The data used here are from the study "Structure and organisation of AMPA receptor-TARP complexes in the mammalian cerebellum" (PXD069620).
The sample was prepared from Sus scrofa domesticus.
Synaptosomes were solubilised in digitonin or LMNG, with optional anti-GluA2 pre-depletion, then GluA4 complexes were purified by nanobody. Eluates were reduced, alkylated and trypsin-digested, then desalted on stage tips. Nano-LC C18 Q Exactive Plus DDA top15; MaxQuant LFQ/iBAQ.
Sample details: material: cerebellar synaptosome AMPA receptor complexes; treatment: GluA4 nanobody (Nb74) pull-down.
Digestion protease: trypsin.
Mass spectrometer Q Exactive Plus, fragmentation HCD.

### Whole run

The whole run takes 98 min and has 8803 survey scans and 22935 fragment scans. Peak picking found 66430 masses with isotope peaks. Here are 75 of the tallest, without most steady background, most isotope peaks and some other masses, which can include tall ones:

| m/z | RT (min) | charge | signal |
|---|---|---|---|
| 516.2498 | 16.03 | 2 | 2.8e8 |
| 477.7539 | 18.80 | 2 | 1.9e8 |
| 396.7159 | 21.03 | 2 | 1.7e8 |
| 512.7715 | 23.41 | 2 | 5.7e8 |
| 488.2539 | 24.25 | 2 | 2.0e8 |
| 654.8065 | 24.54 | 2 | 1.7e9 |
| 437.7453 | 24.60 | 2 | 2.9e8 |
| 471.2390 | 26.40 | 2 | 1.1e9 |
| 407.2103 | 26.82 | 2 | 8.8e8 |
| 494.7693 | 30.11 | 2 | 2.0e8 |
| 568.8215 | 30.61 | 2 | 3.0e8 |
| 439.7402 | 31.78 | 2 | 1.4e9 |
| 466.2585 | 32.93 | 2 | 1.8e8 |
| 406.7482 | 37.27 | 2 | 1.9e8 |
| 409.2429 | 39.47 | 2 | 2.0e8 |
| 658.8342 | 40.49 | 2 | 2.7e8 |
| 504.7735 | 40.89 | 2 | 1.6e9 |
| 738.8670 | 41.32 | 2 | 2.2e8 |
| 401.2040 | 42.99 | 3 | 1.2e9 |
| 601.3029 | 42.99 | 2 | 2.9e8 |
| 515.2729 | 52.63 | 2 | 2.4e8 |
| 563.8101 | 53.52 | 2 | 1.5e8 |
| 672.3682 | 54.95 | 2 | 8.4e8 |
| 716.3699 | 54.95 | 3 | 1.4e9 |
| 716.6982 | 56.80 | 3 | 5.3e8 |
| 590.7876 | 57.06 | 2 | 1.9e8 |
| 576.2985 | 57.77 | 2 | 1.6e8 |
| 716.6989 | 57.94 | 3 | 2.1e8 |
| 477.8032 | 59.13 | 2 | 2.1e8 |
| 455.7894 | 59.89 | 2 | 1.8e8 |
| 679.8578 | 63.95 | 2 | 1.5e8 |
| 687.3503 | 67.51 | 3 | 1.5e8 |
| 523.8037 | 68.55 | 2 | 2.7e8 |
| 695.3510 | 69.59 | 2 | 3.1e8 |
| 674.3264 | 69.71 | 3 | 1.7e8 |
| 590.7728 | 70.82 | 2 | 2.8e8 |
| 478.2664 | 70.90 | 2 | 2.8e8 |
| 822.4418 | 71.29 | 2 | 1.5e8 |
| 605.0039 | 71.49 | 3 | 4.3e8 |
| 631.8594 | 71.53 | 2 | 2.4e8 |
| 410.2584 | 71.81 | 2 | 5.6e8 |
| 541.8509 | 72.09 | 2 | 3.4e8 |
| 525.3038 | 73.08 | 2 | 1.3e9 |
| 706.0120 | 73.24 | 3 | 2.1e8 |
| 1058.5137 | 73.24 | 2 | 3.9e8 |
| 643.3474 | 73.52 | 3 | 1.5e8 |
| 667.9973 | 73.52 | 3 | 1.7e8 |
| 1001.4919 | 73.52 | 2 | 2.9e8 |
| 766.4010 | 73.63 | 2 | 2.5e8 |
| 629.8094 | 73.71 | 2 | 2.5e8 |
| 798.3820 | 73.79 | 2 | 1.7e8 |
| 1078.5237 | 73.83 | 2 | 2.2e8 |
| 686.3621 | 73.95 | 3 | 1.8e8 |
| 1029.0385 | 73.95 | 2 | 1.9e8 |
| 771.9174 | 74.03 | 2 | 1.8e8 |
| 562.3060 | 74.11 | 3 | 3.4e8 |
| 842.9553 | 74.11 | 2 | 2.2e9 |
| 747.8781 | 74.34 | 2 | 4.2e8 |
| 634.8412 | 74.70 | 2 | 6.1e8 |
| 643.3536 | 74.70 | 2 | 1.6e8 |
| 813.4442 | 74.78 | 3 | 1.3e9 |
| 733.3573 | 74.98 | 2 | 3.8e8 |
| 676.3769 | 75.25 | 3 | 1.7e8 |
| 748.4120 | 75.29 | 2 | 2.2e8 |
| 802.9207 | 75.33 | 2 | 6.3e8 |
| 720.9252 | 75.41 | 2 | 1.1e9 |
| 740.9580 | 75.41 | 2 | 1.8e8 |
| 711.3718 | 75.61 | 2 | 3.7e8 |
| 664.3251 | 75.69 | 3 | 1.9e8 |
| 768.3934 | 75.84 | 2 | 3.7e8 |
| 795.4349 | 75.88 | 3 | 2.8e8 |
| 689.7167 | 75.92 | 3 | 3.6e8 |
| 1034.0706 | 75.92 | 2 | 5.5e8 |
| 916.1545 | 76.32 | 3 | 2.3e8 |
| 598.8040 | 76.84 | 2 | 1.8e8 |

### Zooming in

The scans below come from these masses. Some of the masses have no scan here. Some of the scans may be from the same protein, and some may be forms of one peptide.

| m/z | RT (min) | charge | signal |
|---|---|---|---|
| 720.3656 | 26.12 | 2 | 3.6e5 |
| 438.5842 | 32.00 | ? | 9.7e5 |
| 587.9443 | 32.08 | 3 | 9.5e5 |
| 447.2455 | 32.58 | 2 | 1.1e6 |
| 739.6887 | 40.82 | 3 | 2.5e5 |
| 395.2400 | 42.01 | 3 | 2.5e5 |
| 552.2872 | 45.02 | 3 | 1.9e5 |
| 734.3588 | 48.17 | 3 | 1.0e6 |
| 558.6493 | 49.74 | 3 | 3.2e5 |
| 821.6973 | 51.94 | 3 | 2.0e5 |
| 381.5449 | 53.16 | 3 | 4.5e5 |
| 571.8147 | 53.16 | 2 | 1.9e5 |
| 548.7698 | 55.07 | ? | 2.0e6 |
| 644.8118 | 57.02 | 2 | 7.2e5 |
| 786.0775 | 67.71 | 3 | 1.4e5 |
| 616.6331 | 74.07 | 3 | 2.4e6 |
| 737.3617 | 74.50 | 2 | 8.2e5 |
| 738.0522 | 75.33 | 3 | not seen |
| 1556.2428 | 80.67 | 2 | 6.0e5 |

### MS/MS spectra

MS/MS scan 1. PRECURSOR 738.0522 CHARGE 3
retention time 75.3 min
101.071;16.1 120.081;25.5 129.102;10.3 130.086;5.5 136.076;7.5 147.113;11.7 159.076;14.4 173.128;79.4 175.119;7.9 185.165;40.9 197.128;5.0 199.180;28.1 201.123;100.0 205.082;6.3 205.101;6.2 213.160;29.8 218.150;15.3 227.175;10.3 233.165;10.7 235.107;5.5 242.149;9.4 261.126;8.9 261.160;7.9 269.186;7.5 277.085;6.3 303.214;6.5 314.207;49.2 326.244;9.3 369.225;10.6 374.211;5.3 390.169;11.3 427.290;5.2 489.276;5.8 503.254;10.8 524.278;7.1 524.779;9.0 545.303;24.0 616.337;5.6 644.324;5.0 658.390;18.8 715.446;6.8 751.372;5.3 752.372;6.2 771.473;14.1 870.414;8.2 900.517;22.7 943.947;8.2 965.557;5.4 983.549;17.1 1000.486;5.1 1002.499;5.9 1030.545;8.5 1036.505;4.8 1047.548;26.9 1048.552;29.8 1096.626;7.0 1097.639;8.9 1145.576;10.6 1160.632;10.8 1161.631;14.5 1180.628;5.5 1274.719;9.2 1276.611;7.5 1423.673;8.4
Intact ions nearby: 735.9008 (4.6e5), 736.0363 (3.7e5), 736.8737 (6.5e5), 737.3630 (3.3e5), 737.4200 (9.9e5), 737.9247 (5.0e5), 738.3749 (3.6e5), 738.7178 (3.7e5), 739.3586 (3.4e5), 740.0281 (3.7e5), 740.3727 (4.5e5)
Likeliest peptide: VILFSTQFMDEADLLADRK
Probability correct: 0.60
Next best: VILFSTQFMDEADILADRK (0.35)
The sequence fits with Ile and with Leu.
Peak assignments, assuming the first:
- a2, 185.165
- b2, 213.160
- imm. F, 120.081
- imm. Q, 101.071
- y1, 147.113
- y10, 1145.576
- y1-H2O, 129.102
- b3, 326.244
- y9, 1030.545
- y12, 1423.673
- y16^2, 943.947
- y15^2, 870.414
- y11, 1276.611
- y6, 715.446
- y2, 303.214
- y4, 489.276
- y1-NH3, 130.086
- y17^2, 1000.486
Likely co-fragmented peptide: TVLIM(ox)ELINNVAK, charge 2, m/z 737.42; its peaks: b2 201.123, y2 218.150, b3 314.207, b4 427.290, y5 545.303, y6 658.390, y7 771.473, y8 900.517, y9 1047.548, y10 1160.632

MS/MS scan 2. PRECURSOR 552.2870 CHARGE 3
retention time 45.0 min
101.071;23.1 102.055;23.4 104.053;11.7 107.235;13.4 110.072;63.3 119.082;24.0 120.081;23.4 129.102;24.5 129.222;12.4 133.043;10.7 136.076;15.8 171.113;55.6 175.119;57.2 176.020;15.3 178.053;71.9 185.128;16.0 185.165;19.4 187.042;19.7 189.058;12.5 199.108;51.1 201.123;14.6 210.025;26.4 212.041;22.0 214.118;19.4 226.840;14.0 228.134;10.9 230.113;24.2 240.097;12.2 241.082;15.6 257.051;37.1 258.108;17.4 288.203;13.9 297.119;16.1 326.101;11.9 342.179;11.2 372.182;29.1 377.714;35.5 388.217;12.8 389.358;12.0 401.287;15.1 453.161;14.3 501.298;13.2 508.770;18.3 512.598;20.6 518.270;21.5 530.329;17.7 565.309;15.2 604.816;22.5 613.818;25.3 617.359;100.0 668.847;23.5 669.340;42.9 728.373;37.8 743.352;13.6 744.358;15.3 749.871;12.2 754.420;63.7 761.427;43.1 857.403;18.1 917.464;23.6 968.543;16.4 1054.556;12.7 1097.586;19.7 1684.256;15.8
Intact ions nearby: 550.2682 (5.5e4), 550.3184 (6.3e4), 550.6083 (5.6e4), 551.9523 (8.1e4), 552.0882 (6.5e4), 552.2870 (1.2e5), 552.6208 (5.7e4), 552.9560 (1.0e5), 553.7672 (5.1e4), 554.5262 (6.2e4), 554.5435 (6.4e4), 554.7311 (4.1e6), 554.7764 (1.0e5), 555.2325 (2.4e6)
Likeliest peptide: TPTQEETLHSEILR via the M+1 peak
Probability correct: 0.99
Peak assignments:
- y5, 617.359
- y6, 754.420
- imm. H, 110.072
- y1, 175.119
- a2, 171.113
- b2, 199.108
- y11-NH3^2, 669.340
- y12^2, 728.373
- y6^2, 377.714
- y10^2, 613.818
- int(TQ), 230.113
- y11-H2O^2, 668.847
- imm. E, 102.055
- imm. Q, 101.071
- y10-H2O^2, 604.816
- y13^3, 518.270
- y9, 1097.586
- y4, 530.329
- int(QE), 258.108
- y8, 968.543
- y3, 401.287
- y2, 288.203
- int(QE-H2O), 240.097

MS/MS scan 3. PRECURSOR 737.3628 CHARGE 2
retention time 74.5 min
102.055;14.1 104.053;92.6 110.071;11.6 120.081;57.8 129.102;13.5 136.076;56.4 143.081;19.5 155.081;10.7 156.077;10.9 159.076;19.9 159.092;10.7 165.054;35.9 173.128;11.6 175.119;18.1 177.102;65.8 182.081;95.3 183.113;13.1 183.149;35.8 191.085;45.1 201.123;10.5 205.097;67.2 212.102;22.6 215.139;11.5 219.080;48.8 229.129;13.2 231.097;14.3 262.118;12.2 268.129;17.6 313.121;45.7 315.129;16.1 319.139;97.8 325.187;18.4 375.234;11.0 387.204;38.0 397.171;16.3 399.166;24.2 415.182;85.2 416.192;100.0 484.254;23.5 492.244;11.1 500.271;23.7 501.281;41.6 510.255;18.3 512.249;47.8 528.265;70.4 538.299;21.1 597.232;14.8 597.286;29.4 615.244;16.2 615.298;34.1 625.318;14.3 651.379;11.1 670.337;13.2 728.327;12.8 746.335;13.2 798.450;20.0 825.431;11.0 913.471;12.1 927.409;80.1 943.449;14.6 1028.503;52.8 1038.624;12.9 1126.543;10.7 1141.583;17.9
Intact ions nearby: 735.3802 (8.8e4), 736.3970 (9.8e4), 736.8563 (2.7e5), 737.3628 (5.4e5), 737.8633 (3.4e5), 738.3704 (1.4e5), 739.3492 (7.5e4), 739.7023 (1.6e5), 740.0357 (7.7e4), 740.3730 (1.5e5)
Likeliest peptide: TGSSIDDFIYSLR
Probability correct: 0.99
Peak assignments:
- imm. F, 120.081
- imm. Y, 136.076
- y8, 1028.503
- y4, 538.299
- y6, 798.450
- b2, 159.076
- y1, 175.119
- y9, 1141.583
- b4-H2O, 315.129
- y7, 913.471
- y5, 651.379
- y3, 375.234

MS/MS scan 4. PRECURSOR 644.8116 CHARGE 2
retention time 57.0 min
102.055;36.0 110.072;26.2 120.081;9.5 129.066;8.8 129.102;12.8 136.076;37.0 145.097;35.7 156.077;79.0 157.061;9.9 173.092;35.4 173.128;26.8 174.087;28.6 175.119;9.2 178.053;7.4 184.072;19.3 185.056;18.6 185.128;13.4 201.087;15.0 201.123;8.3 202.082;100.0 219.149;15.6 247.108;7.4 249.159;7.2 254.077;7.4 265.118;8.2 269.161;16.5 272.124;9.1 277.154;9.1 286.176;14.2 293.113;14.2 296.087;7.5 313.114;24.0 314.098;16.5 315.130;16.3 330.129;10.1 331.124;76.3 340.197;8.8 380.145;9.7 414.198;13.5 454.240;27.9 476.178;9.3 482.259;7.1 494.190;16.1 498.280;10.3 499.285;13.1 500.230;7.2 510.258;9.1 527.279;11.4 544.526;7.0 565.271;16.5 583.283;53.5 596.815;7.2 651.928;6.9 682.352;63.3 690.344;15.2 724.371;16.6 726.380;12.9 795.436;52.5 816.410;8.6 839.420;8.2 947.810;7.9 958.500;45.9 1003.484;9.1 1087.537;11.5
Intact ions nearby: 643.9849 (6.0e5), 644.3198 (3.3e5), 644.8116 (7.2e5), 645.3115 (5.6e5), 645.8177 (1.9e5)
Likeliest peptide: NSEYLVENALH
Probability correct: 0.99
Peak assignments:
- b2, 202.082
- y1, 156.077
- b3, 331.124
- y6, 682.352
- y5, 583.283
- y7, 795.436
- y8, 958.500
- imm. Y, 136.076
- imm. E, 102.055
- a2, 174.087
- y4, 454.240
- imm. H, 110.072
- b3-H2O, 313.114
- b2-H2O, 184.072
- b2-NH3, 185.056
- y5-H2O, 565.271
- b3-NH3, 314.098
- y2, 269.161
- int(ENA), 315.130
- b4, 494.190
- int(EY), 293.113
- int(VENA), 414.198
- int(AL), 185.128
- y9, 1087.537
- int(SEY), 380.145
- b4-H2O, 476.178
- int(YL), 277.154
- y3, 340.197
- int(EY-CO), 265.118
- int(YL-CO), 249.159

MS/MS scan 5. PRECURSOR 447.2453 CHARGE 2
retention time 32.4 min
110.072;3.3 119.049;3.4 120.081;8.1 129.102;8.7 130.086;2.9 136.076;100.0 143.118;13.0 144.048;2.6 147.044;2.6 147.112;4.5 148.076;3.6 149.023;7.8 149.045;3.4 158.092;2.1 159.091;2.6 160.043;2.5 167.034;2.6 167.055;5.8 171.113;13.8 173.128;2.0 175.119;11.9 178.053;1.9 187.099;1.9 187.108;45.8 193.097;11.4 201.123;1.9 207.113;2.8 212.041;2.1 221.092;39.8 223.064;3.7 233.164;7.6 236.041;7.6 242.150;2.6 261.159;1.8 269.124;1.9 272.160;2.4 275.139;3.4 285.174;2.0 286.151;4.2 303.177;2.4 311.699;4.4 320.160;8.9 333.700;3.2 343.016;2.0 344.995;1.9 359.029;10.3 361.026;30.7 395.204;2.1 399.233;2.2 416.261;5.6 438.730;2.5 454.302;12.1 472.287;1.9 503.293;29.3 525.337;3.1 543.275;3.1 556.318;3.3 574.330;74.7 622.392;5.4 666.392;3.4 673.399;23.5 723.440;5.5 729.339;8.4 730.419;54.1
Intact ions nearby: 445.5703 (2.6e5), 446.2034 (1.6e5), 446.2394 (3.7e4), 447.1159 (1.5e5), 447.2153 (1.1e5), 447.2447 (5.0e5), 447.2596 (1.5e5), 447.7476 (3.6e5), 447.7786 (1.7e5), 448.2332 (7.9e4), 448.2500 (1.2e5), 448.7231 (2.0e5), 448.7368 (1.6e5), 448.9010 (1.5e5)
Likeliest peptide: YGVASLQR
Probability correct: 0.99
Peak assignments:
- imm. Y, 136.076
- y5, 574.330
- y7, 730.419
- b2, 221.092
- y4, 503.293
- y6, 673.399
- int(VA), 171.113
- int(VA-CO), 143.118
- y1, 175.119
- a2, 193.097
- b3, 320.160
- y3, 416.261
- y2-NH3, 286.151
- y5-H2O, 556.318
- int(LQ), 242.150
- parent-NH3^2, 438.730
- y2, 303.177
- int(ASL), 272.160
- y3-NH3, 399.233
- y1-NH3, 158.092
- int(SL-CO), 173.128
- int(SL), 201.123

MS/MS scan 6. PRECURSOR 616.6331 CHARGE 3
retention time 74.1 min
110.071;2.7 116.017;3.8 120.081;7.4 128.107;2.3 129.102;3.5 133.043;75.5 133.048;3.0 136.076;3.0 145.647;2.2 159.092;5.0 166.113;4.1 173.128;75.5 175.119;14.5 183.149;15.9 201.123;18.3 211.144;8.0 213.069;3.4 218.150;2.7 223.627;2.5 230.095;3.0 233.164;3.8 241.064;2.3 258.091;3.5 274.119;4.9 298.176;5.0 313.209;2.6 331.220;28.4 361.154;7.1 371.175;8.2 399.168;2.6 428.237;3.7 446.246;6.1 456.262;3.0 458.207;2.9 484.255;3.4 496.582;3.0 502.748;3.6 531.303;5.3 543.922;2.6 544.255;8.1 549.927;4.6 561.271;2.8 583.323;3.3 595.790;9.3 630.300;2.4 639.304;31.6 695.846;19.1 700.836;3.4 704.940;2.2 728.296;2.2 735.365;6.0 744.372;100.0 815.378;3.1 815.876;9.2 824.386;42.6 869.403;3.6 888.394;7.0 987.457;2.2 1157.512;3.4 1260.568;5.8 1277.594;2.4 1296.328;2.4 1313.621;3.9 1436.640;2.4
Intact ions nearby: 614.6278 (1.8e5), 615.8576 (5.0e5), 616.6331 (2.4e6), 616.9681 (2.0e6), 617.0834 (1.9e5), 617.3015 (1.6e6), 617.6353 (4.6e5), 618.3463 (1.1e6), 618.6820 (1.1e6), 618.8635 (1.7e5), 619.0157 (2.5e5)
Likeliest peptide: SLC(cam)PISWVSAWDDRR
Probability correct: 0.99
Peak assignments:
- y12^2, 744.372
- a2, 173.128
- imm. C(cam), 133.043
- y13^2, 824.386
- y10^2, 639.304
- y2, 331.220
- y11^2, 695.846
- b2, 201.123
- int(PI-CO), 183.149
- y1, 175.119
- y9^2, 595.790
- y13-NH3^2, 815.876
- int(LC(cam)P), 371.175
- int(PI), 211.144
- b3, 361.154
- y7-NH3, 888.394
- y3, 446.246
- y12-H2O^2, 735.365
- y10-NH3, 1260.568
- imm. W, 159.092
- int(PIS), 298.176
- int(SW), 274.119
- y13^3, 549.927
- y2^2, 166.113
- y3-H2O, 428.237
- y8^2, 502.748
- int(C(cam)P), 258.091
- int(LC(cam)PI), 484.255
- int(PISWV), 583.323
- y13-H2O^2, 815.378
- y12^3, 496.582
- int(C(cam)P-CO), 230.095
- b4, 458.207
- y4, 561.271
- y2-H2O, 313.209
- y3^2, 223.627
- y10, 1277.594
- y10-H2O^2, 630.300
- y8-NH3, 987.457

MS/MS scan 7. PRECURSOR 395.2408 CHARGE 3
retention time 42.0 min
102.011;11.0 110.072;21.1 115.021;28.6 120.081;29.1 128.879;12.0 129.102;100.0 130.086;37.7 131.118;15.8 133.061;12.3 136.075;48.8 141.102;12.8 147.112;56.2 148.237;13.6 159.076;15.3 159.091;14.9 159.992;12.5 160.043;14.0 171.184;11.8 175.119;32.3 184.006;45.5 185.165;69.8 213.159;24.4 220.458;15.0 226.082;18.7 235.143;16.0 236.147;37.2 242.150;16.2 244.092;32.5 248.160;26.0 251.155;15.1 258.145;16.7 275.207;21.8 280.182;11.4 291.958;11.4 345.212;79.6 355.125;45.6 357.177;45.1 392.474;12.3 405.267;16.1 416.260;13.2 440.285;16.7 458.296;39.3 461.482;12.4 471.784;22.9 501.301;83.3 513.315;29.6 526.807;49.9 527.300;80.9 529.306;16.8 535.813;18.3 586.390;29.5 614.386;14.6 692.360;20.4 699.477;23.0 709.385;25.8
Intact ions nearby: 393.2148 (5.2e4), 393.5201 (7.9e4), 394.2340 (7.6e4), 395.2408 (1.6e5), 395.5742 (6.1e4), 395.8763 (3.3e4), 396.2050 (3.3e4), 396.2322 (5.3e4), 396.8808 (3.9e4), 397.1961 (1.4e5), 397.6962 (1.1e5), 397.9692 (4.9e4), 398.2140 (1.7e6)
Likeliest peptide: LQDQLKLPTK
Probability correct: 0.99
Peak assignments:
- y1-H2O, 129.102
- y9-NH3^2, 527.300
- y3, 345.212
- y1, 147.112
- y9-H2O^2, 526.807
- b3, 357.177
- y4, 458.296
- y1-NH3, 130.086
- y5, 586.390
- y2, 248.160
- b6-NH3, 709.385
- y6, 699.477
- y8^2, 471.784
- y9^2, 535.813
- y4-H2O, 440.285
- b2, 242.150
- y7-H2O^2, 405.267

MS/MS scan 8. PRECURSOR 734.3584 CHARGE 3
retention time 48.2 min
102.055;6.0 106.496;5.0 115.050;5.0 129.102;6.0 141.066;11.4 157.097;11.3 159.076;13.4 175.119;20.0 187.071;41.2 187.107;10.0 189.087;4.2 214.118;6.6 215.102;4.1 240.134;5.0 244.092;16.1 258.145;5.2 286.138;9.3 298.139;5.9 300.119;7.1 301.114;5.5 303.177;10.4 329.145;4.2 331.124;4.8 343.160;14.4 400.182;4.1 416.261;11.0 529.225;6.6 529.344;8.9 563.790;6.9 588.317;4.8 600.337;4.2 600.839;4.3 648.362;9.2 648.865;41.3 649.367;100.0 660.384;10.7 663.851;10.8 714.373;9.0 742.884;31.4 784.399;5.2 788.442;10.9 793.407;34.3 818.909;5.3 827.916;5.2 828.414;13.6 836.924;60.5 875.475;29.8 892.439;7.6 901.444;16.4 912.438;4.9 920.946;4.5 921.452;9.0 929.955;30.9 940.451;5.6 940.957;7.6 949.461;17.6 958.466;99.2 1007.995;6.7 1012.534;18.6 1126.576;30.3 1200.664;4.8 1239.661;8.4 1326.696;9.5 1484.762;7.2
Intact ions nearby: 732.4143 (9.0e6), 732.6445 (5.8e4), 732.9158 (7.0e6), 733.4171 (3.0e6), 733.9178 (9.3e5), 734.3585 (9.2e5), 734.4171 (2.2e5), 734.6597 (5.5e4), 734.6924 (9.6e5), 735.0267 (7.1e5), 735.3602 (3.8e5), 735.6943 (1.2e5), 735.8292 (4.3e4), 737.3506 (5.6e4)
Likeliest peptide: ADVGGESTGTSINHSQMLLQR
Probability correct: 0.99
Peak assignments:
- y18^2, 958.466
- y15^2, 836.924
- b2, 187.071
- y14^2, 793.407
- y13^2, 742.884
- y17^2, 929.955
- y9, 1126.576
- y7, 875.475
- y1, 175.119
- y8, 1012.534
- y18-H2O^2, 949.461
- y16^2, 901.444
- int(GGE), 244.092
- b4, 343.160
- y15-NH3^2, 828.414
- a2, 159.076
- int(VG), 157.097
- y3, 416.261
- y6, 788.442
- y11^2, 663.851
- y5, 660.384
- y2, 303.177
- int(DV-CO), 187.107
- y11, 1326.696
- b3, 286.138
- y12^2, 714.373
- y17-H2O^2 isotope, 921.452
- y4, 529.344
- y10, 1239.661
- y16-H2O^2, 892.439
- y13, 1484.762
- y9^2, 563.790
- y19^2, 1007.995
- b6, 529.225
- int(VGG), 214.118
- int(VG-CO), 129.102
- imm. E, 102.055
- a3, 258.145
- y15-H2O^2, 827.916
- y14-H2O^2, 784.399
- int(GG), 115.050
- int(GGES), 331.124
- y17-H2O^2, 920.946
- int(ST), 189.087
- int(DVGG), 329.145
- b5, 400.182
- int(DV), 215.102

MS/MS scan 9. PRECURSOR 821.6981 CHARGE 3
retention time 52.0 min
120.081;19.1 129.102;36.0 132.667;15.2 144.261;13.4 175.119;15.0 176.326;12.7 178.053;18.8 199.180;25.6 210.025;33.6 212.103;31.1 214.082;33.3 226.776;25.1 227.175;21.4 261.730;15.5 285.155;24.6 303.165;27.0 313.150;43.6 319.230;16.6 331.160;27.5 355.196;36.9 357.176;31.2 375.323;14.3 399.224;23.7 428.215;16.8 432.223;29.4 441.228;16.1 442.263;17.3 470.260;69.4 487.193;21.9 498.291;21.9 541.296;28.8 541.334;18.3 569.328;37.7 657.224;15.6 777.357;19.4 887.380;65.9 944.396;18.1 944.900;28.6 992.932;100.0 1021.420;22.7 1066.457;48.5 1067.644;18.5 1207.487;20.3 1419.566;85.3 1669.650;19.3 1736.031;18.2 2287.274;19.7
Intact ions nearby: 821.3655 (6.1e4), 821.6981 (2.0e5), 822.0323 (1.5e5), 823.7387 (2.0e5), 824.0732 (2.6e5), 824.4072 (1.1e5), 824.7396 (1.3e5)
Likeliest peptide: GSSVFPNPEKPDGEDEDVQMER via the M+1 peak
Probability correct: 0.90
Peak assignments:
- y17^2, 992.932
- y12, 1419.566
- y15^2, 887.380
- y18^2, 1066.457
- b4-H2O, 313.150
- int(PEK), 355.196
- b3-H2O, 214.082
- y16^2 isotope, 944.900
- b4, 331.160
- a4, 303.165
- y8, 1021.420
- y10, 1207.487
- y6, 777.357
- imm. F, 120.081
- y16^2, 944.396
- y1, 175.119

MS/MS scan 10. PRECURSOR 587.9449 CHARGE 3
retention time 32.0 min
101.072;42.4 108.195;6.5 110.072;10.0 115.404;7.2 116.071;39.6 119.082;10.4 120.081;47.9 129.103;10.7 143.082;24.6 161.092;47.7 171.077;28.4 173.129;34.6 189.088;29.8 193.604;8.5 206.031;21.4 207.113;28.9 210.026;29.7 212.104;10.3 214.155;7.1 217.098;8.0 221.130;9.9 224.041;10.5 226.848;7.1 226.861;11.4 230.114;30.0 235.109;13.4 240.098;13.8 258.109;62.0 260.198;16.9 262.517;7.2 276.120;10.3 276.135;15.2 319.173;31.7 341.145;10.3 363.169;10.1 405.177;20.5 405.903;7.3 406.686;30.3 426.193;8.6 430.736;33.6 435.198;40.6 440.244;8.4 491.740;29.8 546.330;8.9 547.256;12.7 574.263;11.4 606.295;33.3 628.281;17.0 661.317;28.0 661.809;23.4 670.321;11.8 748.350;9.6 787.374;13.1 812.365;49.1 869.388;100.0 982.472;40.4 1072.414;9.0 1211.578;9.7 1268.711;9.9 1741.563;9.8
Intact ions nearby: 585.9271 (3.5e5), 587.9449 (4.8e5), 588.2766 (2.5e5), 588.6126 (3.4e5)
Likeliest peptide: STSFQTQLGPSGHDSGR
Probability correct: 0.99
Peak assignments:
- y9, 869.388
- b3-H2O, 258.109
- y8, 812.365
- imm. F, 120.081
- a2, 161.092
- imm. Q, 101.072
- y9^2, 435.198
- y10, 982.472
- y12^2, 606.295
- y3, 319.173
- y8^2, 406.686
- int(QT), 230.114
- b2, 189.088
- y10^2, 491.740
- int(SF-CO), 207.113
- b2-H2O, 171.077
- y13-H2O^2, 661.317
- y13-NH3^2, 661.809
- b4-H2O, 405.177
- y6, 628.281
- int(FQ), 276.135
- int(SF), 235.109
- y15^2, 787.374
- y11-NH3^2, 547.256
- y13^2, 670.321
- b3, 276.120
- int(QT-H2O), 212.104
- int(SFQ), 363.169
- imm. H, 110.072
- y12, 1211.578
- y9-H2O^2, 426.193
- int(SF-H2O), 217.098

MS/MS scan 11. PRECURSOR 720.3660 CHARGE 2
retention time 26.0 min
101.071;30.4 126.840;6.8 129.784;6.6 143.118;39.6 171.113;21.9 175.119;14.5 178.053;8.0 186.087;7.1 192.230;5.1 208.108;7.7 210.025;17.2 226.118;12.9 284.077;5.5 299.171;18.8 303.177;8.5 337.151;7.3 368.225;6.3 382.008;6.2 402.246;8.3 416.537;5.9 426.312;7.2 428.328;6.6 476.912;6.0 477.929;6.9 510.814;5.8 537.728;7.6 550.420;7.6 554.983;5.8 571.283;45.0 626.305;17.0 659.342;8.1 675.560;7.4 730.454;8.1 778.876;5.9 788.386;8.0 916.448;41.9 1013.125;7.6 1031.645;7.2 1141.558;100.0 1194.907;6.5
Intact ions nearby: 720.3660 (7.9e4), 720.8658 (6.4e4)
Likeliest peptide: GIQPQGAEQEVQR
Probability correct: 0.99
Peak assignments:
- y10, 1141.558
- y10^2, 571.283
- y8, 916.448
- a2, 143.118
- imm. Q, 101.071
- b2, 171.113
- b3, 299.171
- y11-H2O^2, 626.305
- y1, 175.119
- int(QP), 226.118
- y2, 303.177
- y3, 402.246
- y5, 659.342
- y6, 788.386
- int(QG), 186.087

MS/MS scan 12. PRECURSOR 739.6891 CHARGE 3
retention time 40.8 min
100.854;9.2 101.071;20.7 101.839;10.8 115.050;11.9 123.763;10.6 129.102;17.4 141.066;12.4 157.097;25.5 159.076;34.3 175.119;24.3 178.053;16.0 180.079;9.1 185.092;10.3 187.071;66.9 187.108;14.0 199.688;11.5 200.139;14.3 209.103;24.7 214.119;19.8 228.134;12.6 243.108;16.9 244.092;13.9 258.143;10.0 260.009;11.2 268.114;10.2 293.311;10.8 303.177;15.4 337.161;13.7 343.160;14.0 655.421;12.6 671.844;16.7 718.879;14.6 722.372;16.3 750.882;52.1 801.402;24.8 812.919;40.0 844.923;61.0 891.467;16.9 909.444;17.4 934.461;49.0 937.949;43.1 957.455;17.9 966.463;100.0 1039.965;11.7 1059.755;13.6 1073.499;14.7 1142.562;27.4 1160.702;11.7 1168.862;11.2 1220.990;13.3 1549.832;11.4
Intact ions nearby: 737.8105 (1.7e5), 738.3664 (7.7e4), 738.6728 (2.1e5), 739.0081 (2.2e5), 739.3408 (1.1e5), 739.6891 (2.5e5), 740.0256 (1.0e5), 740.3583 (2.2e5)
Compared with scan 8, this peptide measures about 15.99 Da heavier. Recurring here: scan 8's b2, b4, y1 and y2. Moved by the same mass, divided by the ion's charge: scan 8's y7 to 891.467, y9 to 1142.562, y11^2 to 671.844, y12^2 to 722.372, y13^2 to 750.882.
Likeliest peptide: ADVGGESTGTSINHSQM(ox)LLQR
Probability correct: 0.99
Peak assignments:
- y18^2, 966.463
- b2, 187.071
- y15^2, 844.923
- y13^2, 750.882
- y18-CH4SO^2, 934.461
- y17^2, 937.949
- y15-CH4SO^2, 812.919
- a2, 159.076
- y9, 1142.562
- int(VG), 157.097
- y14^2, 801.402
- y1, 175.119
- imm. Q, 101.071
- int(VGG), 214.119
- y18-H2O^2, 957.455
- y16^2, 909.444
- int(VG-CO), 129.102
- y7, 891.467
- y11^2, 671.844
- y12^2, 722.372
- y2, 303.177
- y20^2, 1073.499
- y13-CH4SO^2, 718.879
- int(IN-CO), 200.139
- b4, 343.160
- int(GGE), 244.092
- int(IN), 228.134
- int(GG), 115.050
- a3, 258.143

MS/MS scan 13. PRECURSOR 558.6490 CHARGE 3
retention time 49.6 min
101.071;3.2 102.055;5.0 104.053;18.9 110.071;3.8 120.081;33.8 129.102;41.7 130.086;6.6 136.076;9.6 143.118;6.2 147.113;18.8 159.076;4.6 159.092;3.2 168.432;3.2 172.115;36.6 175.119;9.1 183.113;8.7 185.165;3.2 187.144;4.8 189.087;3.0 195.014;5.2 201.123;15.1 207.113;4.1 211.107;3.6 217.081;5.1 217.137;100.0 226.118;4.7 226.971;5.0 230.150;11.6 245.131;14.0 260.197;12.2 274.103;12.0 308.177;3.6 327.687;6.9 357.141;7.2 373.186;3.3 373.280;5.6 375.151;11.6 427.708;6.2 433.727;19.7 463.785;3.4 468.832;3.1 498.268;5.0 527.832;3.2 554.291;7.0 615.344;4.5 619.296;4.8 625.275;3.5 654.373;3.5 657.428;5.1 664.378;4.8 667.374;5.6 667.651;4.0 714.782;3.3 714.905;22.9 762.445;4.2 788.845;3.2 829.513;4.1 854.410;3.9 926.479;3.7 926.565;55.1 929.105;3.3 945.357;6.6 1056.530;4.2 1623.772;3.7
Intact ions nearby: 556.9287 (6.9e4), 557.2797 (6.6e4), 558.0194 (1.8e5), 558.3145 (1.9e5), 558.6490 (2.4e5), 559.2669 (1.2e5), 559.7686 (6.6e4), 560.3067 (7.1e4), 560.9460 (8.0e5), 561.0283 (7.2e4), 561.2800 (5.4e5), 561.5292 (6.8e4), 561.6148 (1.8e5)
Likeliest peptide: MITGDTKPTAGQVLLK via the M+1 peak
Probability correct: 0.99
Peak assignments:
- a2, 217.137
- y9, 926.565
- y1-H2O, 129.102
- y14^2, 714.905
- imm. M, 104.053
- y1, 147.113
- b2, 245.131
- y2, 260.197
- int(TGD), 274.103
- int(TK), 230.150
- int(TGDT), 375.151
- int(PTAGQV), 554.291
- y1-NH3, 130.086
- y3, 373.280
- y6, 657.428
- int(DT), 217.081
- y3^2, 187.144
- y13^2, 664.378
- int(TG), 159.076
- y15-H2O^2, 762.445
- y8, 829.513
- y9^2, 463.785
- y10^2, 527.832
- imm. Q, 101.071
- int(DT-CO), 189.087

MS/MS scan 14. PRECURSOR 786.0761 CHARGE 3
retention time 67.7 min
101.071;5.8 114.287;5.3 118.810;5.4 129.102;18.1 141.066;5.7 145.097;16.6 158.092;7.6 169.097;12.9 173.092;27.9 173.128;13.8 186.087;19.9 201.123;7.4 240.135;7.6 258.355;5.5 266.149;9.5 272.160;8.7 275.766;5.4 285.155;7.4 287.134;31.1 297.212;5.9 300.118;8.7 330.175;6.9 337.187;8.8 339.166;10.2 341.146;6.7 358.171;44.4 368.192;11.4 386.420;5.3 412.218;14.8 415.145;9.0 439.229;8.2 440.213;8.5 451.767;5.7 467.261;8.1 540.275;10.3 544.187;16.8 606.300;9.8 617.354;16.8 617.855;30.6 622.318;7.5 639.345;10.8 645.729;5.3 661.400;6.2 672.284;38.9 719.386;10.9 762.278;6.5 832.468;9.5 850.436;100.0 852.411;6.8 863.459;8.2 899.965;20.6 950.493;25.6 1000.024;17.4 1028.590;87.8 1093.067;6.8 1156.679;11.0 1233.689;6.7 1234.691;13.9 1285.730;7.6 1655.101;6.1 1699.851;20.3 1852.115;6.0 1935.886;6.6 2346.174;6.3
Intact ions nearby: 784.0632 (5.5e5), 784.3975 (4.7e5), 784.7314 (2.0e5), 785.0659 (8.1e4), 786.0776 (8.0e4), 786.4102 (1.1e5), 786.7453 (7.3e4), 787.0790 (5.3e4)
Likeliest peptide: TANAVTVPDSDEKPVIIASC(cam)LR
Probability correct: 0.99
Peak assignments:
- y15^2, 850.436
- y9, 1028.590
- b4, 358.171
- int(PDSDEK), 672.284
- b3, 287.134
- b2, 173.092
- y17^2, 950.493
- y16^2, 899.965
- y15, 1699.851
- int(AN), 186.087
- y18^2, 1000.024
- int(PDSDE), 544.187
- a2, 145.097
- int(VT-CO), 173.128
- y10, 1156.679
- y6, 719.386
- b7-H2O, 639.345
- b6-H2O, 540.275
- y5, 606.300
- y7, 832.468
- int(PDSD), 415.145
- int(AVT), 272.160
- int(PDS), 300.118
- b5-NH3, 440.213
- b5-H2O, 439.229
- y11, 1285.730
- y1-NH3, 158.092
- int(VT), 201.123
- int(NAV), 285.155
- a4, 330.175
- b9-NH3, 852.411
- b4-NH3, 341.146

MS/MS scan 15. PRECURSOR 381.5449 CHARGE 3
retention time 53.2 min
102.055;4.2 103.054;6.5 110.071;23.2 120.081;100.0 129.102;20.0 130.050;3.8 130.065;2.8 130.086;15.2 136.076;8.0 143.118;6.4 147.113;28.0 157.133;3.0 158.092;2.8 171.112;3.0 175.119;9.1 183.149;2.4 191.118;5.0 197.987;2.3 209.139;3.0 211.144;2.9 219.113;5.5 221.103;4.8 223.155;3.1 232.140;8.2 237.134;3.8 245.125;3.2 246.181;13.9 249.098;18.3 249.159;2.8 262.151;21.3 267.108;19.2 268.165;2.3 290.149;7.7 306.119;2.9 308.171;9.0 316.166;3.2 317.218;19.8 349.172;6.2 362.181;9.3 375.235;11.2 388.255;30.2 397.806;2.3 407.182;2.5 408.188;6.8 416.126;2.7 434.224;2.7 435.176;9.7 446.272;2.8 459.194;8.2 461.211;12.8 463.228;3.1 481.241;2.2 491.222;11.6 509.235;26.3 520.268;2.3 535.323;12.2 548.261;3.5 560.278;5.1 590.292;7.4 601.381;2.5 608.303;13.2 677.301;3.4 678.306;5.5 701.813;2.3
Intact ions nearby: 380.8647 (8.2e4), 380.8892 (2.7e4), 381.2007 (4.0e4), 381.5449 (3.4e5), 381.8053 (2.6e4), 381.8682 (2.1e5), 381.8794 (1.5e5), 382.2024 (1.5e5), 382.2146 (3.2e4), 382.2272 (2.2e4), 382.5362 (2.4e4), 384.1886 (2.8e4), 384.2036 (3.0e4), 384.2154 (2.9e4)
Likeliest peptide: EHLEVFAAVK
Probability correct: 0.99
Peak assignments:
- imm. F, 120.081
- y4, 388.255
- y1, 147.113
- b4, 509.235
- imm. H, 110.071
- y1-H2O, 129.102
- y3, 317.218
- b2, 267.108
- b2-H2O, 249.098
- y1-NH3, 130.086
- y2, 246.181
- b5, 608.303
- y5, 535.323
- b4-H2O, 491.222
- b3-H2O, 362.181
- int(FAA), 290.149
- b5-H2O, 590.292
- int(AV-CO), 143.118
- int(FA), 219.113
- int(FA-CO), 191.118
- a1, 102.055
- int(AV), 171.112
- y5^2, 268.165
- a4, 481.241

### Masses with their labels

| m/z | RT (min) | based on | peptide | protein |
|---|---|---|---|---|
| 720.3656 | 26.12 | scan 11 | GIQPQGAEQEVQR | ATP-binding cassette sub-family A member 9 isoform X1 (A0A480IVM8) |
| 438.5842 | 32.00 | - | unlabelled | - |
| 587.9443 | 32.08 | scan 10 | STSFQTQLGPSGHDSGR | BTB/POZ domain-containing protein 17 (A0A4X1VLL6) |
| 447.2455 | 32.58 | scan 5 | YGVASLQR | BTB/POZ domain-containing protein 17 (A0A4X1VLL6) |
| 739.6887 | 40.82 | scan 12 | ADVGGESTGTSINHSQM(ox)LLQR | BTB/POZ domain-containing protein 17 (A0A4X1VLL6) |
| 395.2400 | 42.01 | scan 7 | LQDQLKLPTK | ATP-binding cassette sub-family A member 9 isoform X1 (A0A480IVM8) |
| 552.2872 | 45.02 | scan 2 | TPTQEETLHSEILR via the M+1 peak | ATP-binding cassette sub-family A member 9 isoform X1 (A0A480IVM8) |
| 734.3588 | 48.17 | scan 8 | ADVGGESTGTSINHSQMLLQR | BTB/POZ domain-containing protein 17 (A0A4X1VLL6) |
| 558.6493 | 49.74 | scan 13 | MITGDTKPTAGQVLLK via the M+1 peak | ATP-binding cassette sub-family A member 9 isoform X1 (A0A480IVM8) |
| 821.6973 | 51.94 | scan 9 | GSSVFPNPEKPDGEDEDVQMER via the M+1 peak | ATP-binding cassette sub-family A member 9 isoform X1 (A0A480IVM8) |
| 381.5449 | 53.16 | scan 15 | EHLEVFAAVK | ATP-binding cassette sub-family A member 9 isoform X1 (A0A480IVM8) |
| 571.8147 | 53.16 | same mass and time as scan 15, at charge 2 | EHLEVFAAVK | ATP-binding cassette sub-family A member 9 isoform X1 (A0A480IVM8) |
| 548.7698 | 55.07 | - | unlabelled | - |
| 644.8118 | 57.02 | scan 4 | NSEYLVENALH | BTB/POZ domain-containing protein 17 (A0A4X1VLL6) |
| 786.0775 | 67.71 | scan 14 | TANAVTVPDSDEKPVIIASC(cam)LR | ATP-binding cassette sub-family A member 9 isoform X1 (A0A480IVM8) |
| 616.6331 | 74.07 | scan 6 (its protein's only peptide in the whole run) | SLC(cam)PISWVSAWDDRR | COX6B (rests on one peptide) |
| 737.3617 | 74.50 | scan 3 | TGSSIDDFIYSLR | ATP-binding cassette sub-family A member 9 isoform X1 (A0A480IVM8) |
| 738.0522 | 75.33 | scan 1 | VILFSTQFMDEADLLADRK (I or L uncertain) | ATP-binding cassette sub-family A member 9 isoform X1 (A0A480IVM8) |
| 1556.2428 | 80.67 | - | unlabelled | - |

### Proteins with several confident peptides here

- Scans 1, 2, 3, 7, 9, 11, 13, 14 and 15: 9 peptides of ATP-binding cassette sub-family A member 9 isoform X1 (A0A480IVM8). These scans cover residues 588-600, 668-686, 922-934, 1244-1265, 1268-1289, 1338-1353, 1381-1390, 1410-1419 and 1524-1537 of its 1624 residues.
- Scans 4, 5, 8, 10 and 12: 4 peptides of BTB/POZ domain-containing protein 17 (A0A4X1VLL6). These scans cover residues 32-52, 145-152, 336-352 and 451-461 of its 490 residues.